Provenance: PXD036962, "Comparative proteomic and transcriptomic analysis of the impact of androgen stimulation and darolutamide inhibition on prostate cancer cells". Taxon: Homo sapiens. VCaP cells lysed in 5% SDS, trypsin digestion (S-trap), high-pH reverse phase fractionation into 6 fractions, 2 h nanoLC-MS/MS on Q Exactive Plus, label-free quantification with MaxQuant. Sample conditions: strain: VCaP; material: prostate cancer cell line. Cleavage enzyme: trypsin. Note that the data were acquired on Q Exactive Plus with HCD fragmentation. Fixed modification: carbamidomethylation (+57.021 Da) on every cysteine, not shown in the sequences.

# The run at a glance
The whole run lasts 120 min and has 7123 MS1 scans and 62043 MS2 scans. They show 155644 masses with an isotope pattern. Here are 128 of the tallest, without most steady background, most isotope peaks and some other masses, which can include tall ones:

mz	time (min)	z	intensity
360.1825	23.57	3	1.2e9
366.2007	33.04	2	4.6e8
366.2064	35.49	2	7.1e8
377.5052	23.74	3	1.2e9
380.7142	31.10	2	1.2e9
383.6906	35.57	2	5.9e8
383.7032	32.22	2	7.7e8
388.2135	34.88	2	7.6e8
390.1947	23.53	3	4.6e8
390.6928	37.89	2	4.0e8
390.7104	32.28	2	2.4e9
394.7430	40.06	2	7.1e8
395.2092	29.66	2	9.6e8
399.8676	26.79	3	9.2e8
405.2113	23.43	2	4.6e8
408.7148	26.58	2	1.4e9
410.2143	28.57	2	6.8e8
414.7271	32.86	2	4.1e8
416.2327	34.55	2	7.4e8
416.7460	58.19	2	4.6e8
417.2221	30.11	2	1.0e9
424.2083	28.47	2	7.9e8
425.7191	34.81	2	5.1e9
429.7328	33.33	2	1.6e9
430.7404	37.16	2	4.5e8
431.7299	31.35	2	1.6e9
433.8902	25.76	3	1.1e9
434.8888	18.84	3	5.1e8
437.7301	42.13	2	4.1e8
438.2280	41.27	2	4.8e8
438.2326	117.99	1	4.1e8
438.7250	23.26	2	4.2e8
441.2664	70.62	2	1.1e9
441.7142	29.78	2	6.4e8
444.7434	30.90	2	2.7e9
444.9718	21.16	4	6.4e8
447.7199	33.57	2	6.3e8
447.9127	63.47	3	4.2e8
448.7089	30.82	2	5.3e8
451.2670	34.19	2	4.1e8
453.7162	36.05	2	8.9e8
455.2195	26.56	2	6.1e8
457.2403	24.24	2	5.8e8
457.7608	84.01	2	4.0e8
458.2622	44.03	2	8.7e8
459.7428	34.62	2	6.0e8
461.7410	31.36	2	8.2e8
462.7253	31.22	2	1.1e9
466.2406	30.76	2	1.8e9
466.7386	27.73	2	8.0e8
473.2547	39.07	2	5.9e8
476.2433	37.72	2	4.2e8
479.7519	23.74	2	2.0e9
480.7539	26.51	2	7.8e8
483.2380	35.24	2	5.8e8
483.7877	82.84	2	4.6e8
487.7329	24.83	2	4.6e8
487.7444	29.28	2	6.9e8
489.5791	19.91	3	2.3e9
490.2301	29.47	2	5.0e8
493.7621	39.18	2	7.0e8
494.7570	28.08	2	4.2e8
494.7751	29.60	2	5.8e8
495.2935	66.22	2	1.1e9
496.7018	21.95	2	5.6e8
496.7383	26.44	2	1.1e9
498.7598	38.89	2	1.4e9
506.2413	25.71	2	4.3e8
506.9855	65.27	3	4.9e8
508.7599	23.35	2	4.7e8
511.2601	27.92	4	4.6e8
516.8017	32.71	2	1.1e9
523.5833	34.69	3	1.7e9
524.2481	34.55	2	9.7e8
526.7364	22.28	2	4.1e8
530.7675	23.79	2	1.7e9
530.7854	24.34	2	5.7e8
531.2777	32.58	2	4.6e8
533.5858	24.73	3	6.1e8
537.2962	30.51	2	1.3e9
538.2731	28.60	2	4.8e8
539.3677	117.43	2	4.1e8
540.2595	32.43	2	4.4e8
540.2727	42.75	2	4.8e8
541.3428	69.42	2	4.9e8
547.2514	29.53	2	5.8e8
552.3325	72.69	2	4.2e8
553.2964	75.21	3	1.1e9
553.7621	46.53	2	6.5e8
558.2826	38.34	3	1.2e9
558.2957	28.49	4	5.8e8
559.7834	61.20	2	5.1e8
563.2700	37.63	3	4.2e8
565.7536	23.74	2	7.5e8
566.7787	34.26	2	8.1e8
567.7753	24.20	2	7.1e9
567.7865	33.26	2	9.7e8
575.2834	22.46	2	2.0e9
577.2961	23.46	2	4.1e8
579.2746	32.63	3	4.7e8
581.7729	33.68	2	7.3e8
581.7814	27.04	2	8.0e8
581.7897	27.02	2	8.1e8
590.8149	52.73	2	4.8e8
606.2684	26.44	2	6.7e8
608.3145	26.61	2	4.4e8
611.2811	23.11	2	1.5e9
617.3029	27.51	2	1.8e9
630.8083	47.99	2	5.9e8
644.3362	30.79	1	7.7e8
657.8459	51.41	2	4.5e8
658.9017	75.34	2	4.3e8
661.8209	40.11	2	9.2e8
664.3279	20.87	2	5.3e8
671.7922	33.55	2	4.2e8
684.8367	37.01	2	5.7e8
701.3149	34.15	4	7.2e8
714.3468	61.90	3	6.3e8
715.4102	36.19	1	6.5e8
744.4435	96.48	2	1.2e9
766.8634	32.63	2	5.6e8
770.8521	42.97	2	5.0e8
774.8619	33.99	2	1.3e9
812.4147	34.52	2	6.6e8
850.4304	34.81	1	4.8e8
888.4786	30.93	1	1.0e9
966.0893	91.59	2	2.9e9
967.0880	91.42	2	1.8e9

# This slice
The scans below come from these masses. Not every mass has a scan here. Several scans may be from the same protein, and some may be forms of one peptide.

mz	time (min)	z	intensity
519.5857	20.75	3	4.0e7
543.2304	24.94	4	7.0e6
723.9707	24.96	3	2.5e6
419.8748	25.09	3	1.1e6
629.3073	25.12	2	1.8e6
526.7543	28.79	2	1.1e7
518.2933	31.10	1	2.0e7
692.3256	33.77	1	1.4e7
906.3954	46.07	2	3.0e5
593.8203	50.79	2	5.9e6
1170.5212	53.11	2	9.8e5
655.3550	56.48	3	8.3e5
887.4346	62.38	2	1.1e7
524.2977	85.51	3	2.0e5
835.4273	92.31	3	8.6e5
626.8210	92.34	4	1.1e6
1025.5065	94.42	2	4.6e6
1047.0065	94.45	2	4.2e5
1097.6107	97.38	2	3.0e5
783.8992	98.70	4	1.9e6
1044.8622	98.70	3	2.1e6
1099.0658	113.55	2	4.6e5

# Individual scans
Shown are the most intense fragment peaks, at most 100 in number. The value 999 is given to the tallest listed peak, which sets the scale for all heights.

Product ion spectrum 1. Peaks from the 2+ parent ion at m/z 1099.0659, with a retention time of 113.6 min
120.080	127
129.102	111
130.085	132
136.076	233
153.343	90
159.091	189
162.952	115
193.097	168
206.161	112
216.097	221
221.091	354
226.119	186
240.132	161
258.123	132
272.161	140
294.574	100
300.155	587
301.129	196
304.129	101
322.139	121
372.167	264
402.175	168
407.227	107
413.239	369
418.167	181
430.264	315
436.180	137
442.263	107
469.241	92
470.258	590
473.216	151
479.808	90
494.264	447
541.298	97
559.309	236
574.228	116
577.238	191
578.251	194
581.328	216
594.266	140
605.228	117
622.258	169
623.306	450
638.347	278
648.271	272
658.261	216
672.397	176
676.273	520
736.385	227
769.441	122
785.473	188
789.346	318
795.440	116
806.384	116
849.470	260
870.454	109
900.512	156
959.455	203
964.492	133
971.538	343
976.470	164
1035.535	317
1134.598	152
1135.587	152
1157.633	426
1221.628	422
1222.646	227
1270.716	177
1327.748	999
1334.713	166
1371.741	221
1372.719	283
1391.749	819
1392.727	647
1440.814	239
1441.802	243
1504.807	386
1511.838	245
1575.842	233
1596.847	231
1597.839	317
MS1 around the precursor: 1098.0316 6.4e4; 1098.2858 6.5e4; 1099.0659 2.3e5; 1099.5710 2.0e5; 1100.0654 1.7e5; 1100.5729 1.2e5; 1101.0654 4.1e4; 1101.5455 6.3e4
Possible identities: {"GYTNWAIGLSVADLIESM[+15.9949]LK": "99%"}
Annotation: 1391.749 y13; 300.155 ADL internal; 676.273 b6-NH3; 623.306 y5; 494.264 y4; 1157.633 y11-CH4SO; 1221.628 y11; 1504.807 y14; 413.239 ADLI internal; 221.091 b2; 971.538 y9-CH4SO; 789.346 b7-NH3; 1035.535 y9; 430.264 y4-CH4SO; 372.167 NWA internal; 849.470 y7; 1440.814 y14-CH4SO; 136.076 immonium Y; 1575.842 y15; 736.385 y6; 959.455 b9-NH3; 159.091 immonium W; 785.473 y7-CH4SO; 418.167 b4-H2O; 1270.716 y12-CH4SO; 622.258 b5; 193.097 a2; 402.175 TNW internal; 1334.713 y12; 976.470 b9; 1134.598 y10; 594.266 a5; 436.180 b4; 964.492 y8; 130.085 y1-NH3; 322.139 b3; 605.228 b5-NH3; 806.384 b7; 129.102 y1-H2O; 407.227 y3; 304.129 b3-H2O

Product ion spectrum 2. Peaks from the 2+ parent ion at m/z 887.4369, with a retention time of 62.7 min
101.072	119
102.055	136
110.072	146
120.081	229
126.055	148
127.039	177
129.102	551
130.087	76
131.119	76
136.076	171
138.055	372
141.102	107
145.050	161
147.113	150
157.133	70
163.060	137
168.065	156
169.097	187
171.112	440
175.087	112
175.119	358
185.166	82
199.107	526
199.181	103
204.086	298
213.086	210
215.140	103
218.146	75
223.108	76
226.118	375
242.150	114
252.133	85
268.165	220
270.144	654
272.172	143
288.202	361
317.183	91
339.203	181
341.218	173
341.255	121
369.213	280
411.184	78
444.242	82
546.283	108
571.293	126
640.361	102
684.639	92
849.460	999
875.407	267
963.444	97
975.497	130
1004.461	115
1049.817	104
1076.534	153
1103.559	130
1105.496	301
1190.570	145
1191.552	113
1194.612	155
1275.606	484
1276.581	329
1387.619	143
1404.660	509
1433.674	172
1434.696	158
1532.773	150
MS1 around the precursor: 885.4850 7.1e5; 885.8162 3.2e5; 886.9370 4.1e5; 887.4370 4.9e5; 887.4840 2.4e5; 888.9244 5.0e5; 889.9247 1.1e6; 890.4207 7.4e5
Possible identities: unknown
Seems to contain ions of: TPAVEGLTEAEEEELR (2+), giving 175.119 y1; 199.107 b2; 270.144 b3; 288.202 y2; 369.213 b4; 875.407 y7; 1105.496 y9; 1275.606 y11

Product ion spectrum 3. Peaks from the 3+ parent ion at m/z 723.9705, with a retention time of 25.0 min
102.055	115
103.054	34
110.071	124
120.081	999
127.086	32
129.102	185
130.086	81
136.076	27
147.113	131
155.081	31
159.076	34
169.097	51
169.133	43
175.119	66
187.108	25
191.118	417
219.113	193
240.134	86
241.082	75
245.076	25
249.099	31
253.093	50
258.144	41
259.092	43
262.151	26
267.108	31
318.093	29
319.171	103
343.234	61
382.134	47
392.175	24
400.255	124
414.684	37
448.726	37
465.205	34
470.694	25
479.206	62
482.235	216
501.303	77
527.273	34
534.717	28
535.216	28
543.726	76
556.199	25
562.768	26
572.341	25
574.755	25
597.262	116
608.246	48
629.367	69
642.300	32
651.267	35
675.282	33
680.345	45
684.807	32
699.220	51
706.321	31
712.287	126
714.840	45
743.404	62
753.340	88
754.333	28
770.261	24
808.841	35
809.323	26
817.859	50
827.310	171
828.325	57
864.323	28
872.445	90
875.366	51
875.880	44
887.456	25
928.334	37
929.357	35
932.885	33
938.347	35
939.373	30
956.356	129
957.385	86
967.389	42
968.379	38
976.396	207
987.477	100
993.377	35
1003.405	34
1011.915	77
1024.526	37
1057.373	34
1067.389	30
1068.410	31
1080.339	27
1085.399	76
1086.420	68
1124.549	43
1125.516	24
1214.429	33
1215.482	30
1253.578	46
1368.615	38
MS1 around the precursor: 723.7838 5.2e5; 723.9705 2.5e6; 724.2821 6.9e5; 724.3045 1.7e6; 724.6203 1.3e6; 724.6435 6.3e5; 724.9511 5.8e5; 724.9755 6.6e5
Possible identities: {"FASDDEHDEHDENGATGPVK": "99%"}
Annotation: 120.081 immonium F; 191.118 a2; 976.396 y18(2+); 219.113 b2; 129.102 y1-H2O; 147.113 y1; 110.071 immonium H; 400.255 y4; 102.055 immonium E; 987.477 y10; 872.445 y9; 753.340 y14(2+); 130.086 y1-NH3; 1011.915 y19(2+); 501.303 y5; 629.367 y7; 743.404 y8; 343.234 y3; 875.366 y16(2+); 253.093 HD internal; 817.859 y15(2+); 382.134 DEH internal; 1253.578 y12; 1124.549 y11; 967.389 y18-H2O(2+); 1368.615 y13; 808.841 y15-H2O(2+); 651.267 y18(3+); 159.076 AS internal; 1003.405 b19-H2O(2+); 932.885 y17(2+); 684.807 y13(2+); 127.086 GP-CO internal; 249.099 EH-H2O internal; 267.108 EH internal; 155.081 GP internal; 318.093 SDD internal; 562.768 y11(2+); 572.341 y6; 245.076 DE internal

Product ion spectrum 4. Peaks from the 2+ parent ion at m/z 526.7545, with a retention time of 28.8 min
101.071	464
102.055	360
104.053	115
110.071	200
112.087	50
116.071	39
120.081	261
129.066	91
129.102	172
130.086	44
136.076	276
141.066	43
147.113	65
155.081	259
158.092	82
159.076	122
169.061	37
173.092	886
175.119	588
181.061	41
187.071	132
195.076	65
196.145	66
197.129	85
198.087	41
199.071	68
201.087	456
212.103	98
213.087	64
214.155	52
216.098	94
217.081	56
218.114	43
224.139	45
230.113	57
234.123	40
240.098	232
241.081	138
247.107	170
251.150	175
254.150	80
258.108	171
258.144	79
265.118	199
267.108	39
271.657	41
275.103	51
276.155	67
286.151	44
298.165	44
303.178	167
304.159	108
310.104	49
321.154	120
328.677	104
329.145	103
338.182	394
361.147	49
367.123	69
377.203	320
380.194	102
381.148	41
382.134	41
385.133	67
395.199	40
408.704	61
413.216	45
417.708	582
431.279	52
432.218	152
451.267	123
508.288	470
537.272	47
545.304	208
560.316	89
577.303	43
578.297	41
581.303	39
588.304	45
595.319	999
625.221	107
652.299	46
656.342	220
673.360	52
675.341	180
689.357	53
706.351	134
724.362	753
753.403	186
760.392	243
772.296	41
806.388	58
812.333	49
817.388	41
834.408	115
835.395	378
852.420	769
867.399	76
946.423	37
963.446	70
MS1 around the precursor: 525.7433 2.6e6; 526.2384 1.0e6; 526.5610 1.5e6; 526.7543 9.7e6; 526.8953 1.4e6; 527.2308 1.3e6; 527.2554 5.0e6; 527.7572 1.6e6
Possible identities: {"AEQESGLYR": "99%"}
Annotation: 595.319 y5; 173.092 a2; 852.420 y7; 724.362 y6; 175.119 y1; 417.708 y7-H2O(2+); 508.288 y4; 101.071 immonium Q; 201.087 b2; 338.182 y2; 835.395 y7-NH3; 102.055 immonium E; 136.076 immonium Y; 240.098 EQ-H2O internal; 258.108 EQ internal; 706.351 y6-H2O; 451.267 y3; 321.154 y2-NH3; 834.408 y7-H2O; 329.145 b3; 158.092 y1-NH3; 258.144 SGL internal; 963.446 y8-H2O; 199.071 ES-H2O internal; 230.113 EQ-CO internal; 217.081 ES internal; 112.087 immonium R-NH3; 298.165 y5(2+); 577.303 y5-H2O; 578.297 y5-NH3
Likely co-fragmented peptide: DEHQDFMDEQKR (3+), giving 382.134 b3; 560.316 y4; 625.221 b5; 675.341 y5

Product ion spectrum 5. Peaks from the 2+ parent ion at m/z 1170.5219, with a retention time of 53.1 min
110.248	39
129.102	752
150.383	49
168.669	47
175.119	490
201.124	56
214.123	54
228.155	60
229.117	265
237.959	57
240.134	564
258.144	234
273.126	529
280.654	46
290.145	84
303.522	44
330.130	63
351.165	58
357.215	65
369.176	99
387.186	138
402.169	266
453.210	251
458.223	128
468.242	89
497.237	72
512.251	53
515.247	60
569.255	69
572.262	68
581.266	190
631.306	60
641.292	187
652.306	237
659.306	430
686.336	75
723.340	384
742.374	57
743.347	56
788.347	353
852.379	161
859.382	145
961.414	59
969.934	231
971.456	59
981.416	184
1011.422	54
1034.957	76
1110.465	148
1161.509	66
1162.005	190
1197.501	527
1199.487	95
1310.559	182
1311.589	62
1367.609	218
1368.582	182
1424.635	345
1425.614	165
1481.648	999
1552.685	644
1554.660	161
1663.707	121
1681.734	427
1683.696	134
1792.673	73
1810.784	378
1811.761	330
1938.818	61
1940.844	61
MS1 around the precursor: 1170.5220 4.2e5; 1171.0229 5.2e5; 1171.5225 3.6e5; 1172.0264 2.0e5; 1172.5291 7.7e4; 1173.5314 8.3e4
Possible identities: {"[+42.0106]-MVEKEEAGGGISEEEAAQYDR": "99%"}
Annotation: 1481.648 y14; 1552.685 y15; 240.134 EK-H2O internal; 273.126 b2; 1197.501 y10; 175.119 y1; 659.306 b5; 1681.734 y16; 723.340 y6; 1810.784 y17; 788.347 b6; 1424.635 y13; 402.169 b3; 229.117 VE internal; 453.210 y3; 652.306 y5; 258.144 EK internal; 969.934 y18(2+); 1367.609 y12; 1162.005 precursor-NH3(2+); 581.266 y4; 641.292 b5-H2O; 981.416 y8; 852.379 y7; 1110.465 y9; 859.382 b7; 387.186 EKE internal; 458.223 KEEA internal; 1663.707 y16-H2O; 369.176 EKE-H2O internal; 290.145 y2; 572.262 b11(2+); 1161.509 precursor-H2O(2+); 357.215 VEK internal; 330.130 EEA internal; 961.414 y18-NH3(2+); 201.124 IS internal; 512.251 b4-H2O

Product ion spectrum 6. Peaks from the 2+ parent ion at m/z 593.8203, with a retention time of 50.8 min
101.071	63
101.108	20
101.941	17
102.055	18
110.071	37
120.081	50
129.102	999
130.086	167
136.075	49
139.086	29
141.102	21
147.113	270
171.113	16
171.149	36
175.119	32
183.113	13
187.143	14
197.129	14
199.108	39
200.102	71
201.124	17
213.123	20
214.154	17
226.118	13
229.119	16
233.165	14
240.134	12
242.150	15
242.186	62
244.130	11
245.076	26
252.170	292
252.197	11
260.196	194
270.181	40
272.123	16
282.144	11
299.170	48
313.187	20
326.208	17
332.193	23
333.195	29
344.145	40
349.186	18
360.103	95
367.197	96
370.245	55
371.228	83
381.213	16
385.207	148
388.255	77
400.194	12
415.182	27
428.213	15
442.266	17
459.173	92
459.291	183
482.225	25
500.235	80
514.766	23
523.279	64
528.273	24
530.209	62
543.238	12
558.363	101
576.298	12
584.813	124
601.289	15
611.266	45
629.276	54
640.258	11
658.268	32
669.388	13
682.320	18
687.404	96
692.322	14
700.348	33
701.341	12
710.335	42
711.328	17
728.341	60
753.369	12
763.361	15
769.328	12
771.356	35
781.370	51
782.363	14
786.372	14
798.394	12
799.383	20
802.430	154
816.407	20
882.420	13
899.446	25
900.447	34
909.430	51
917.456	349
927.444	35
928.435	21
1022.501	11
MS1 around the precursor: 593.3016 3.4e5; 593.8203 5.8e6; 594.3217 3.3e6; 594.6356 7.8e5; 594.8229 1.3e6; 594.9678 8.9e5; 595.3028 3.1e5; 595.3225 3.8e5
Possible identities: {"[+27.9949]-LKDDEVAQLK": "90%"}
Annotation: 129.102 y1-H2O; 917.456 y8; 252.170 b2-H2O; 147.113 y1; 260.196 y2; 459.291 y4; 130.086 y1-NH3; 802.430 y7; 385.207 b3; 584.813 precursor-H2O(2+); 558.363 y5; 367.197 b3-H2O; 687.404 y6; 360.103 DDE internal; 459.173 DDEV internal; 371.228 y3-NH3; 500.235 b4; 388.255 y3; 200.102 AQ internal; 523.279 y9(2+); 101.071 immonium Q; 242.186 a2; 728.341 b6; 370.245 y3-H2O; 629.276 b5; 909.430 b8-H2O; 781.370 b7-H2O; 299.170 VAQ internal; 611.266 b5-H2O; 710.335 b6-H2O; 270.181 b2; 344.145 DEV internal; 927.444 b8; 700.348 a6; 415.182 DEVA internal; 245.076 DE internal; 899.446 y8-H2O; 482.225 b4-H2O; 514.766 y9-NH3(2+); 313.187 AQL internal; 799.383 b7; 101.108 immonium K; 102.055 immonium E; 442.266 y4-NH3; 214.154 QL-CO internal; 201.124 EV-CO internal; 229.119 EV internal; 171.113 VA internal; 242.150 QL internal; 428.213 EVAQ internal; 782.363 b7-NH3; 669.388 y6-H2O; 400.194 b7(2+); 244.130 KD internal

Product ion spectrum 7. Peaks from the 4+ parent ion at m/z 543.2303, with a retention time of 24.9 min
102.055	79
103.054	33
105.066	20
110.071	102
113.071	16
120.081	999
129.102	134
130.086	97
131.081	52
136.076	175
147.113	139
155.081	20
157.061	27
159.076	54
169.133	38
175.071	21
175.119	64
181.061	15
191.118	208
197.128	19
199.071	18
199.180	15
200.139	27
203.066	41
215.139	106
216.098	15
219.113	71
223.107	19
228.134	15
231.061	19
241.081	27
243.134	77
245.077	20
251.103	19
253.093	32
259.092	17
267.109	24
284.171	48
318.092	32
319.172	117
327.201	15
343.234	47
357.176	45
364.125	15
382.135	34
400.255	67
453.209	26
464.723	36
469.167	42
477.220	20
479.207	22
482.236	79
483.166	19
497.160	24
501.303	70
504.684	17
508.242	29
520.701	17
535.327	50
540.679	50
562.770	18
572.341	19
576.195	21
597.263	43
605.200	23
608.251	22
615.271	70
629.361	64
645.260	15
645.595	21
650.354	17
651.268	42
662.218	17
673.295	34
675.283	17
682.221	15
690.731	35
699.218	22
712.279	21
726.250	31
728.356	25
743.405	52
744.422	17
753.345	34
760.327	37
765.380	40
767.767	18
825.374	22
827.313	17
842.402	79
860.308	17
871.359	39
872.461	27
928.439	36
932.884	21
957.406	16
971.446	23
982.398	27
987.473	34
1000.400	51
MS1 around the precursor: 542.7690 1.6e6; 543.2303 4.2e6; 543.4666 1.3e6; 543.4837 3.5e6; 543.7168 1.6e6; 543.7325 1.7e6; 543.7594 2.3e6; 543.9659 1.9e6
Same neutral mass as scan 3, in a different charge state and at about the same time. Shared peaks include scan 3's y5, y6, y7, y8, y10, y11(2+), y17(2+) and y18(3+).
Possible identities: {"FASDDEHDEHDENGATGPVK": "99%"}
Annotation: 120.081 immonium F; 191.118 a2; 147.113 y1; 129.102 y1-H2O; 110.071 immonium H; 130.086 y1-NH3; 102.055 immonium E; 219.113 b2; 501.303 y5; 400.255 y4; 629.361 y7; 743.405 y8; 343.234 y3; 651.268 y18(3+); 203.066 SD internal; 169.133 PV-CO internal; 987.473 y10; 382.135 DEH internal; 253.093 HD internal; 318.092 SDD internal; 497.160 DDEH internal; 267.109 EH internal; 932.884 y17(2+); 175.071 SD-CO internal; 155.081 GP internal; 245.077 DE internal; 231.061 DD internal; 572.341 y6; 197.128 PV internal; 562.770 y11(2+); 364.125 DEH-H2O internal
Likely co-fragmented peptide: ASYDDPYKK (2+), giving 159.076 b2; 535.327 y4; 650.354 y5; 765.380 y6; 928.439 y7

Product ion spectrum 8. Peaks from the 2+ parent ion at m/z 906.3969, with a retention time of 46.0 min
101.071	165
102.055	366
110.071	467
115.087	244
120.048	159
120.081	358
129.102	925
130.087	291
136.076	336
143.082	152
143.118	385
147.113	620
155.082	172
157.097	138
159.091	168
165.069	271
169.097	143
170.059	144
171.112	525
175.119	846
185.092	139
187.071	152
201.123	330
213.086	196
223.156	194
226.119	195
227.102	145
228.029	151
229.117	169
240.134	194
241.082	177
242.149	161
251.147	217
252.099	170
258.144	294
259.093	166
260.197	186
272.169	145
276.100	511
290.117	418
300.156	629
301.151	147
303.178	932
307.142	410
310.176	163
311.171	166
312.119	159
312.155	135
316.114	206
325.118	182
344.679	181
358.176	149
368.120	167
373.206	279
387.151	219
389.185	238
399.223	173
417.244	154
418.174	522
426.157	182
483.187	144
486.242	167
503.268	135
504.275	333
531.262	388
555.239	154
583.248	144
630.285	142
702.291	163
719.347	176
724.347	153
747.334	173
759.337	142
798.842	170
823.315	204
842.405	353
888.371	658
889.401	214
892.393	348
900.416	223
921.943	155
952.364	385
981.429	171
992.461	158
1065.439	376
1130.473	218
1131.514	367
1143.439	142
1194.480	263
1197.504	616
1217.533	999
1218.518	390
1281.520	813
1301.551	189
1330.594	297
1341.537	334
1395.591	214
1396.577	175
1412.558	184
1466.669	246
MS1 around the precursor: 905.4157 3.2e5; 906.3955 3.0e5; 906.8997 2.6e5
Possible identities: {"AAM[+15.9949]QLSELEEEM[+15.9949]DQR": "99%"}
Annotation: 1217.533 y10-CH4SO; 303.178 y2; 175.119 y1; 1281.520 y10; 888.371 y7-CH4SO; 418.174 b4; 290.117 b3; 531.262 b5; 952.364 y7; 1065.439 y8; 102.055 immonium E; 842.405 b8-H2O; 1194.480 y9; 115.087 a2; 389.185 M[+15.9949]QL internal; 823.315 y6; 226.119 b3-CH4SO; 747.334 b7; 101.071 immonium Q; 143.082 b2; 630.285 y5-CH4SO

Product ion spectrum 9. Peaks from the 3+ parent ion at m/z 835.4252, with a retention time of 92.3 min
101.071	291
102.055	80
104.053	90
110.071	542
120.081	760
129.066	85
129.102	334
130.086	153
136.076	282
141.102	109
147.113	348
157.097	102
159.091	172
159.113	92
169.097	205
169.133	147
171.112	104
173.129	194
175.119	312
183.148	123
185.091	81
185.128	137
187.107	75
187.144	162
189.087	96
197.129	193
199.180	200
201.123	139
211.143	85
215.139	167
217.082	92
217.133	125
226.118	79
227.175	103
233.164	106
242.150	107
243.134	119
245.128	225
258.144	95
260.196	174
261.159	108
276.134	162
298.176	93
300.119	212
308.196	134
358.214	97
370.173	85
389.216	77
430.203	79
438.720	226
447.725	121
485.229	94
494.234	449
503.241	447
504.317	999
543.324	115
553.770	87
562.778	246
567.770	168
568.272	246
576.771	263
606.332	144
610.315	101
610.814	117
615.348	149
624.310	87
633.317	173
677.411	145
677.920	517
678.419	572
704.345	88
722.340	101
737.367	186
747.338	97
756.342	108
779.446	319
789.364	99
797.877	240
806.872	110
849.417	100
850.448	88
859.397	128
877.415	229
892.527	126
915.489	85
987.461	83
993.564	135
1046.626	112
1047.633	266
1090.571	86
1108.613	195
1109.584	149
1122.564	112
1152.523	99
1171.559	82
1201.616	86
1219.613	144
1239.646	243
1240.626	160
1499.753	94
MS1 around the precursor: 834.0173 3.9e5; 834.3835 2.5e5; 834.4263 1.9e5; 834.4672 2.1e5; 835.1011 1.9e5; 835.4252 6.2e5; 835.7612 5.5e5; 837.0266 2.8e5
Possible identities: {"ESTIHTAHQFLMDTIFQPFLK": "99%"}
Annotation: 504.317 y4; 120.081 immonium F; 110.071 immonium H; 494.234 b9-H2O(2+); 503.241 b9(2+); 147.113 y1; 129.102 y1-H2O; 779.446 y6; 101.071 immonium Q; 576.771 b10(2+); 568.272 b5; 1239.646 y10; 797.877 b14-H2O(2+); 877.415 b8; 245.128 PF internal; 300.119 b3-H2O; 1108.613 y9; 197.129 TI-H2O internal; 260.196 y2; 633.317 b11(2+); 567.770 b10-H2O(2+); 215.139 TI internal; 187.144 TI-CO internal; 276.134 QF internal; 130.086 y1-NH3; 615.348 y5-NH3; 993.564 y8; 859.397 b8-H2O; 892.527 y7; 217.133 PF-CO internal; 806.872 b14(2+); 261.159 FL internal; 756.342 b13(2+); 233.164 FL-CO internal; 722.340 b7-H2O; 849.417 a8; 747.338 b13-H2O(2+); 358.214 PFL internal; 189.087 a2; 217.082 b2; 104.053 immonium M; 624.310 b11-H2O(2+); 987.461 b9-H2O; 102.055 a1; 430.203 b8-H2O(2+); 226.118 QP internal; 389.216 QFL internal

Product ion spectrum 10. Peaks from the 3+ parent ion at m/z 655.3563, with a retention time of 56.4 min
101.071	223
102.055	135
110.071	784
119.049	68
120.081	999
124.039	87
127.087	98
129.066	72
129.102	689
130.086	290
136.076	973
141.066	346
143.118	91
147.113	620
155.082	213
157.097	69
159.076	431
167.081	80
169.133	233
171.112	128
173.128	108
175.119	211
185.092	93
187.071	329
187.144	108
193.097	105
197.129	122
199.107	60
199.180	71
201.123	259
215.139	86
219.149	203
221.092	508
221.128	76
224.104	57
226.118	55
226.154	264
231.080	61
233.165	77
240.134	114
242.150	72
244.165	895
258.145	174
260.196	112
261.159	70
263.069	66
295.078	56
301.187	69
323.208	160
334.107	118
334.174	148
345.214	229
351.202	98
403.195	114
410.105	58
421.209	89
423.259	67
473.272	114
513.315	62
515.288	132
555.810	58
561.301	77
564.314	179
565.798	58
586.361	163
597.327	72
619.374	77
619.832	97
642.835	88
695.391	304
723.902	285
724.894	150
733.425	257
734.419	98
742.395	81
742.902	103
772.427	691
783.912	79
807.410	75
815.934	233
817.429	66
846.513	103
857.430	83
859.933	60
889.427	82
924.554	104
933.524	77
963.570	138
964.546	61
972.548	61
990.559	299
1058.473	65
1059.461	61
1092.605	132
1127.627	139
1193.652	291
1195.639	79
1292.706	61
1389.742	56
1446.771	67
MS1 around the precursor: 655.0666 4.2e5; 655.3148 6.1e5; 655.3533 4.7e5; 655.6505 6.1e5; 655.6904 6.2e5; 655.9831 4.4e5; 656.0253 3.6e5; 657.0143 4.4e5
Possible identities: {"YGLSPGPVTESTRPVYLK": "99%"}
Annotation: 136.076 immonium Y; 772.427 y14(2+); 129.102 y1-H2O; 147.113 y1; 221.092 b2; 695.391 y12(2+); 1193.652 y10; 130.086 y1-NH3; 723.902 y13(2+); 815.934 y15(2+); 258.145 GLS internal; 334.174 b3; 963.570 y8; 102.055 immonium E; 1092.605 y9; 240.134 GLS-H2O internal; 473.272 y8-H2O(2+); 403.195 b4-H2O; 260.196 y2; 193.097 a2; 351.202 PGPV internal; 421.209 b4; 619.374 y5; 597.327 y10(2+); 1446.771 y13; 423.259 y3; 1292.706 y11

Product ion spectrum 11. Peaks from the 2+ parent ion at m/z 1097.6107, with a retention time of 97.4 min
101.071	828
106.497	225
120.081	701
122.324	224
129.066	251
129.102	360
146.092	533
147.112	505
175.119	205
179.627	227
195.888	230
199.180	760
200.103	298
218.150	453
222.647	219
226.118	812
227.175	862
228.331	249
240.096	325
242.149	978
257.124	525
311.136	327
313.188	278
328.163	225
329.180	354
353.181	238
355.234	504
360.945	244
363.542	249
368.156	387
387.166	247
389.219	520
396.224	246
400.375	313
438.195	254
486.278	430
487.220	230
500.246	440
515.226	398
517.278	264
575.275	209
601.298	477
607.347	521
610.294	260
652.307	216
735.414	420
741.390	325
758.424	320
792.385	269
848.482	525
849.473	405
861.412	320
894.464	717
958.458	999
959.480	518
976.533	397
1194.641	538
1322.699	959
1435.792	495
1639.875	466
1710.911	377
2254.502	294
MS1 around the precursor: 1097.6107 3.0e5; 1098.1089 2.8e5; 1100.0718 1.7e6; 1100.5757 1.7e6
Possible identities: {"ILQQAGFIQFAQLQFLEAK selected as M+1": "99%"}
Annotation: 1322.699 y11; 227.175 b2; 101.071 immonium Q; 199.180 a2; 120.081 immonium F; 1194.641 y10; 257.124 QAG internal; 848.482 y7; 607.347 y5; 389.219 FIQ internal; 147.112 y1; 355.234 b3; 1435.792 y12; 1639.875 y14; 218.150 y2; 735.414 y6; 976.533 y8; 1710.911 y15; 129.102 y1-H2O; 329.180 y3-H2O; 741.390 b7-NH3; 758.424 b7; 313.188 AQL internal; 517.278 QLQF internal

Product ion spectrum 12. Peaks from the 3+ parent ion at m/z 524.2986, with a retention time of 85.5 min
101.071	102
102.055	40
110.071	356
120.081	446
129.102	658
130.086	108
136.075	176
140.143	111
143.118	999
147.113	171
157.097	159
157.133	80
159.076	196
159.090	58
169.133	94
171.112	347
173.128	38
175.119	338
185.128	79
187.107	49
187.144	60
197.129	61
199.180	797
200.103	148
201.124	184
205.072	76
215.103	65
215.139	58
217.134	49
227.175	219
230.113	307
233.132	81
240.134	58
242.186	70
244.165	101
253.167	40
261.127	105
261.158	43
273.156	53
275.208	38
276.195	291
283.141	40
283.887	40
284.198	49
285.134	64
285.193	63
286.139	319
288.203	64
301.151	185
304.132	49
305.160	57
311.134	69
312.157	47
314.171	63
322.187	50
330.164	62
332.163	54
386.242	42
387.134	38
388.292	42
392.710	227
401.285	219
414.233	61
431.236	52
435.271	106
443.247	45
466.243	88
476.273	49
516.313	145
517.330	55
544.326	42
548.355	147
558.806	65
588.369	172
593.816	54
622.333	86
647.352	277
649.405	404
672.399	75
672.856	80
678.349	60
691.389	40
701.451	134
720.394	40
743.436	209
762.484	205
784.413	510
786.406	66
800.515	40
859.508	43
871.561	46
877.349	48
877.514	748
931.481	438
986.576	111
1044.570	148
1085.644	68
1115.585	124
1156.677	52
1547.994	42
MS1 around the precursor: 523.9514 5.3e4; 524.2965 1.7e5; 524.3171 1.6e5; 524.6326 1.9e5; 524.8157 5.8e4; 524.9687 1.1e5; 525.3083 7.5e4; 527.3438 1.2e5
Possible identities: {"LLTGAALFHMDLLR": "99%"}
Annotation: 199.180 a2; 784.413 y6; 120.081 immonium F; 931.481 y7; 110.071 immonium H; 175.119 y1; 230.113 TGA internal; 647.352 y5; 392.710 y6(2+); 227.175 b2; 401.285 y3; 301.151 TGAA internal; 200.103 GAA internal; 1044.570 y8; 516.313 y4; 466.243 y7(2+); 622.333 y11(2+); 672.856 y12(2+); 288.203 y2; 593.816 y10(2+); 720.394 y13-H2O(2+)

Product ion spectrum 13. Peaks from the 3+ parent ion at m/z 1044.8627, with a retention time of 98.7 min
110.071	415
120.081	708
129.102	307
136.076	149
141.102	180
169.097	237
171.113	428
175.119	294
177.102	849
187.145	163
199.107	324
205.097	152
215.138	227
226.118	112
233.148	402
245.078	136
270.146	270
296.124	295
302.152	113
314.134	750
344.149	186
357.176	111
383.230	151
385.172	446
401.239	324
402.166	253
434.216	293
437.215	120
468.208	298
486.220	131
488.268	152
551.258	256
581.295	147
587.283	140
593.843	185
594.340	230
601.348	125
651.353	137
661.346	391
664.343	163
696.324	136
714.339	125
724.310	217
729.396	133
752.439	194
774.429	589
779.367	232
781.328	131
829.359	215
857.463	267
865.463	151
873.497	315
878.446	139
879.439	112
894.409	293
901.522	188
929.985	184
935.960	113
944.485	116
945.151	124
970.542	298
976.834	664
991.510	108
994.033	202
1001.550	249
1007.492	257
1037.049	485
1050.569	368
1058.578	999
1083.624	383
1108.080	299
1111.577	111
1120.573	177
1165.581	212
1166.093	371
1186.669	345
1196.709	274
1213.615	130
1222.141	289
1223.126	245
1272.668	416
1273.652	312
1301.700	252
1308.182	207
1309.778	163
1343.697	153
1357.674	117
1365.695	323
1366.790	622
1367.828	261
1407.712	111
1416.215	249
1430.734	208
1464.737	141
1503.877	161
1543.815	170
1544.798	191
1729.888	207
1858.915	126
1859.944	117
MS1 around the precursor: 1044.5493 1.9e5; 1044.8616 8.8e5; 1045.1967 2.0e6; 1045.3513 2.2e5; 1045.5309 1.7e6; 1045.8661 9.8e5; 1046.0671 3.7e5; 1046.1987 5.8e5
Possible identities: {"GFPTDATLDDIKEWLEDKGQVLNIQMR": "99%"}
Annotation: 1058.578 y9; 177.102 a2; 314.134 PTD internal; 120.081 immonium F; 976.834 y25(3+); 774.429 y6; 385.172 PTDA internal; 1272.668 y21(2+); 661.346 y5; 1050.569 y17(2+); 1186.669 y10; 1365.695 y23(2+); 873.497 y7; 1108.080 y18(2+); 296.124 PTD-H2O internal; 175.119 y1; 434.216 y3; 1222.141 y20(2+); 1301.700 y11; 1416.215 y24(2+); 1001.550 y8; 594.340 y10(2+) iso1; 1165.581 y19(2+); 1430.734 y12; 1308.182 y22(2+); 1729.888 y14; 994.033 y16(2+); 593.843 y10(2+); 929.985 y15(2+); 1543.815 y13; 205.097 b2; 865.463 y14(2+); 1464.737 y25(2+); 651.353 y11(2+); 486.220 PTDAT internal; 1213.615 y20-NH3(2+); 1858.915 y15; 944.485 y24(3+); 302.152 b3; 1407.712 y24-NH3(2+)

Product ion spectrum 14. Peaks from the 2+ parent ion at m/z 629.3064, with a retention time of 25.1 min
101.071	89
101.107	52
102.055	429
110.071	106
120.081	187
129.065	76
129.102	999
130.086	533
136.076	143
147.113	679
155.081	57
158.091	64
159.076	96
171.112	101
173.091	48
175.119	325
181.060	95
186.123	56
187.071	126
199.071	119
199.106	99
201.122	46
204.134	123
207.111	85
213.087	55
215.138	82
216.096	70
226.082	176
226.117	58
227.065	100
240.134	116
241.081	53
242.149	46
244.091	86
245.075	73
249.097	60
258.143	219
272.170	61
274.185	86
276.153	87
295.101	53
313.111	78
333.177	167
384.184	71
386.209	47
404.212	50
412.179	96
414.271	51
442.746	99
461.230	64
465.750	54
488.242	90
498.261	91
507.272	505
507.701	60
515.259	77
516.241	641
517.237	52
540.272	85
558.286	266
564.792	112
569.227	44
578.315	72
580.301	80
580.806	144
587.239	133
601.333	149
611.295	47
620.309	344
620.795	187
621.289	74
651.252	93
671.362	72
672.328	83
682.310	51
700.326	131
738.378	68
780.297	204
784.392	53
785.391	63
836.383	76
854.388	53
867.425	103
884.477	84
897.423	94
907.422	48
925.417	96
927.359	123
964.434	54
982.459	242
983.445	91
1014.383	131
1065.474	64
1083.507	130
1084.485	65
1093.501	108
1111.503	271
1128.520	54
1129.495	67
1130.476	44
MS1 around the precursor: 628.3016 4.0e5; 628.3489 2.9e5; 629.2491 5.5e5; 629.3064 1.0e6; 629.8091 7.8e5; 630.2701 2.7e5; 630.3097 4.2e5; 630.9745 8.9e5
Possible identities: {"EDEGRLPGAGEK": "99%"}
Annotation: 129.102 y1-H2O; 147.113 y1; 130.086 y1-NH3; 507.272 y10(2+); 102.055 a1; 620.309 precursor-H2O(2+); 1111.503 b11; 558.286 y6; 982.459 b10; 258.143 y2-H2O; 620.795 precursor-NH3(2+); 333.177 y3; 587.239 b5; 700.326 b6; 1083.507 a11; 187.071 EG internal; 564.792 y11(2+); 1093.501 b11-H2O; 227.065 b2-H2O; 442.746 y9(2+); 412.179 PGAGE internal; 159.076 EG-CO internal; 498.261 y10-H2O(2+); 101.071 GA-CO internal; 276.153 y2; 540.272 y6-H2O; 672.328 a6; 129.065 GA internal; 836.383 b8-H2O; 245.075 b2; 671.362 y7; 461.230 y5; 226.117 PGA internal; 155.081 PG internal; 964.434 b10-H2O; 854.388 b8; 101.107 immonium K; 682.310 b6-H2O; 404.212 y4; 907.422 b9-H2O; 386.209 y4-H2O; 569.227 b5-H2O

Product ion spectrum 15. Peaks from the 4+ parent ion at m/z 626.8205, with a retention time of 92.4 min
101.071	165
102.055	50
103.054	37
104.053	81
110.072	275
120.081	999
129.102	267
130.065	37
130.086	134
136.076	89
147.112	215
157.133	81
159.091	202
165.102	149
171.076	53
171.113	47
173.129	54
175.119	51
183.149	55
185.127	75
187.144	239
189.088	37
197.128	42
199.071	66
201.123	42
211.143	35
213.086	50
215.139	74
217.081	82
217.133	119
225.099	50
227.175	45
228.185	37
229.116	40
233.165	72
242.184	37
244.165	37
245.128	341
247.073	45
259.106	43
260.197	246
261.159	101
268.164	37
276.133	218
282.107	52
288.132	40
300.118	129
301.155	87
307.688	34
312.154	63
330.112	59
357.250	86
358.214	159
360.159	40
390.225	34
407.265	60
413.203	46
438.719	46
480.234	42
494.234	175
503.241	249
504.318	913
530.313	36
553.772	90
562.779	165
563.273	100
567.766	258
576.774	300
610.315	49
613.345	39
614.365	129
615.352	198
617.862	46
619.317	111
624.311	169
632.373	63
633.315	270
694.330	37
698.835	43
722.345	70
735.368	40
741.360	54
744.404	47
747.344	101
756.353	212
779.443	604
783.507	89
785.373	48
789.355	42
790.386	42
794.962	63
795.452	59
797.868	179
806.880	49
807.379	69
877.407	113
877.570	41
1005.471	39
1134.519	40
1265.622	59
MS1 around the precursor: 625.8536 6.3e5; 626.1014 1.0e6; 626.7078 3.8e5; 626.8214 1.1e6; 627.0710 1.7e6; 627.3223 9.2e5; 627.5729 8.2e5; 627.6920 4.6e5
Same neutral mass as scan 9, in a different charge state and at about the same time. Shared peaks include scan 9's b10(2+), b11(2+), b13(2+), b14(2+), y1, y2, y4 and y6.
Possible identities: {"ESTIHTAHQFLMDTIFQPFLK": "99%"}
Annotation: 120.081 immonium F; 504.318 y4; 779.443 y6; 245.128 PF internal; 576.774 b10(2+); 110.072 immonium H; 633.315 b11(2+); 129.102 y1-H2O; 567.766 b10-H2O(2+); 503.241 b9(2+); 260.197 y2; 187.144 TI-CO internal; 276.133 QF internal; 147.112 y1; 756.353 b13(2+); 615.352 y5-NH3; 797.868 b14-H2O(2+); 494.234 b9-H2O(2+); 624.311 b11-H2O(2+); 101.071 immonium Q; 358.214 PFL internal; 130.086 y1-NH3; 300.118 b3-H2O; 217.133 PF-CO internal; 877.407 b8; 747.344 b13-H2O(2+); 261.159 FL internal; 217.081 b2; 104.053 immonium M; 215.139 TI internal; 233.165 FL-CO internal; 722.345 b7-H2O; 807.379 b14(2+) iso1; 199.071 b2-H2O; 632.373 y5; 407.265 y3; 1265.622 b11; 102.055 a1; 806.880 b14(2+); 413.203 b4-H2O; 247.073 MD internal; 698.835 b12(2+); 197.128 TI-H2O internal; 1134.519 b10-H2O; 360.159 LMD internal; 1005.471 b9; 242.184 y2-H2O; 189.088 a2; 390.225 y6(2+)

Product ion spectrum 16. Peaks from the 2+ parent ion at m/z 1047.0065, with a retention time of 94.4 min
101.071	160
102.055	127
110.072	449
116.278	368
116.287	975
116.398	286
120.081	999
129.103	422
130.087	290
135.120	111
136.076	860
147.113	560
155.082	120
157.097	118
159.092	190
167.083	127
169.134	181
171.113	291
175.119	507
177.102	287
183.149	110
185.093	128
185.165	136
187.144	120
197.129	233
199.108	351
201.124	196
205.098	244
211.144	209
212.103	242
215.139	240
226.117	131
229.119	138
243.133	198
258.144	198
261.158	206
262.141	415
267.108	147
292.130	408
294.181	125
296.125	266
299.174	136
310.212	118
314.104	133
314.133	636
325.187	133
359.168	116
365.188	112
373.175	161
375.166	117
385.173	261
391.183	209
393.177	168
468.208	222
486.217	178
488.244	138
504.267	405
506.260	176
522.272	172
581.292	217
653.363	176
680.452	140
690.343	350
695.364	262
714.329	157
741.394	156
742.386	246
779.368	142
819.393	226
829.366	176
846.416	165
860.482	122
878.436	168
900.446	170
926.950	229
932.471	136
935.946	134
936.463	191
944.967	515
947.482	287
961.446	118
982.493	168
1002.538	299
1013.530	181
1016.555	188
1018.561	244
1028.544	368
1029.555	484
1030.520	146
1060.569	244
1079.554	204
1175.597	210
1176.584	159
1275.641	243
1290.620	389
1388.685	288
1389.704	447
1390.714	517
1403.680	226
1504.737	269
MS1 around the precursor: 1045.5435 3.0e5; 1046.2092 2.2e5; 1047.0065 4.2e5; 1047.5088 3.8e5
Possible identities: {"GFPTDATLDDIKEWLEDK": "99%"}
Annotation: 120.081 immonium F; 314.133 PTD internal; 147.113 y1; 944.967 y16(2+); 129.103 y1-H2O; 262.141 y2; 504.267 y4; 1290.620 y10; 690.343 y5; 130.087 y1-NH3; 947.482 y7; 177.102 a2; 1504.737 y12; 296.125 PTD-H2O internal; 385.173 PTDA internal; 205.098 b2; 1060.569 y8; 819.393 y6; 1403.680 b13; 1175.597 y9; 391.183 y3; 936.463 y16-NH3(2+); 159.092 immonium W; 486.217 PTDAT internal; 373.175 y3-H2O; 935.946 y16-H2O(2+); 102.055 immonium E

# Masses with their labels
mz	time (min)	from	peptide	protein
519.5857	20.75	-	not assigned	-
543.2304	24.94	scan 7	FASDDEHDEHDENGATGPVK	SSB
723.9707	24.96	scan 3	FASDDEHDEHDENGATGPVK	SSB
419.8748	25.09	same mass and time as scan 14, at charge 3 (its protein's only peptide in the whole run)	EDEGRLPGAGEK	CTDSPL (rests on one peptide)
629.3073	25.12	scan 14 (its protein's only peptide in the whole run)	EDEGRLPGAGEK	CTDSPL (rests on one peptide)
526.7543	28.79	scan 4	AEQESGLYR	MDN1
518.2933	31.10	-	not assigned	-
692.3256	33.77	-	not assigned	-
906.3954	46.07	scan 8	AAM[+15.9949]QLSELEEEM[+15.9949]DQR	RASEF
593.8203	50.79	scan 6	[+27.9949]-LKDDEVAQLK	LDHB
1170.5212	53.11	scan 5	[+42.0106]-MVEKEEAGGGISEEEAAQYDR	SAE1
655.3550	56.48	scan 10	YGLSPGPVTESTRPVYLK	LEMD3
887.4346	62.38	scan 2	not assigned	-
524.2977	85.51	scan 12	LLTGAALFHMDLLR	ZSWIM9
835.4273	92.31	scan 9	ESTIHTAHQFLMDTIFQPFLK	MDN1
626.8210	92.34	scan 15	ESTIHTAHQFLMDTIFQPFLK	MDN1
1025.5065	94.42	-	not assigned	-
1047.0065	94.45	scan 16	GFPTDATLDDIKEWLEDK	SSB
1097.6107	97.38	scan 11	ILQQAGFIQFAQLQFLEAK selected as M+1	TGFBRAP1
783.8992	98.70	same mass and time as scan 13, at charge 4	GFPTDATLDDIKEWLEDKGQVLNIQMR	SSB
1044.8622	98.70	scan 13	GFPTDATLDDIKEWLEDKGQVLNIQMR	SSB
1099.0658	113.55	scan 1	GYTNWAIGLSVADLIESM[+15.9949]LK	LDHB

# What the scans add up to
- Scans 1 and 6: 2 peptides of L-lactate dehydrogenase B chain (LDHB, P07195). These scans cover residues 247-266 and 309-318 of its 334 residues.
- Scans 3, 7, 13 and 16: 3 peptides of Lupus La protein (SSB, P05455). These scans cover residues 117-143 and 364-383 of its 408 residues.
- Scans 4, 9 and 15: 2 peptides of Midasin (MDN1, Q9NU22). These scans cover residues 3546-3554 and 5259-5279 of its 5596 residues.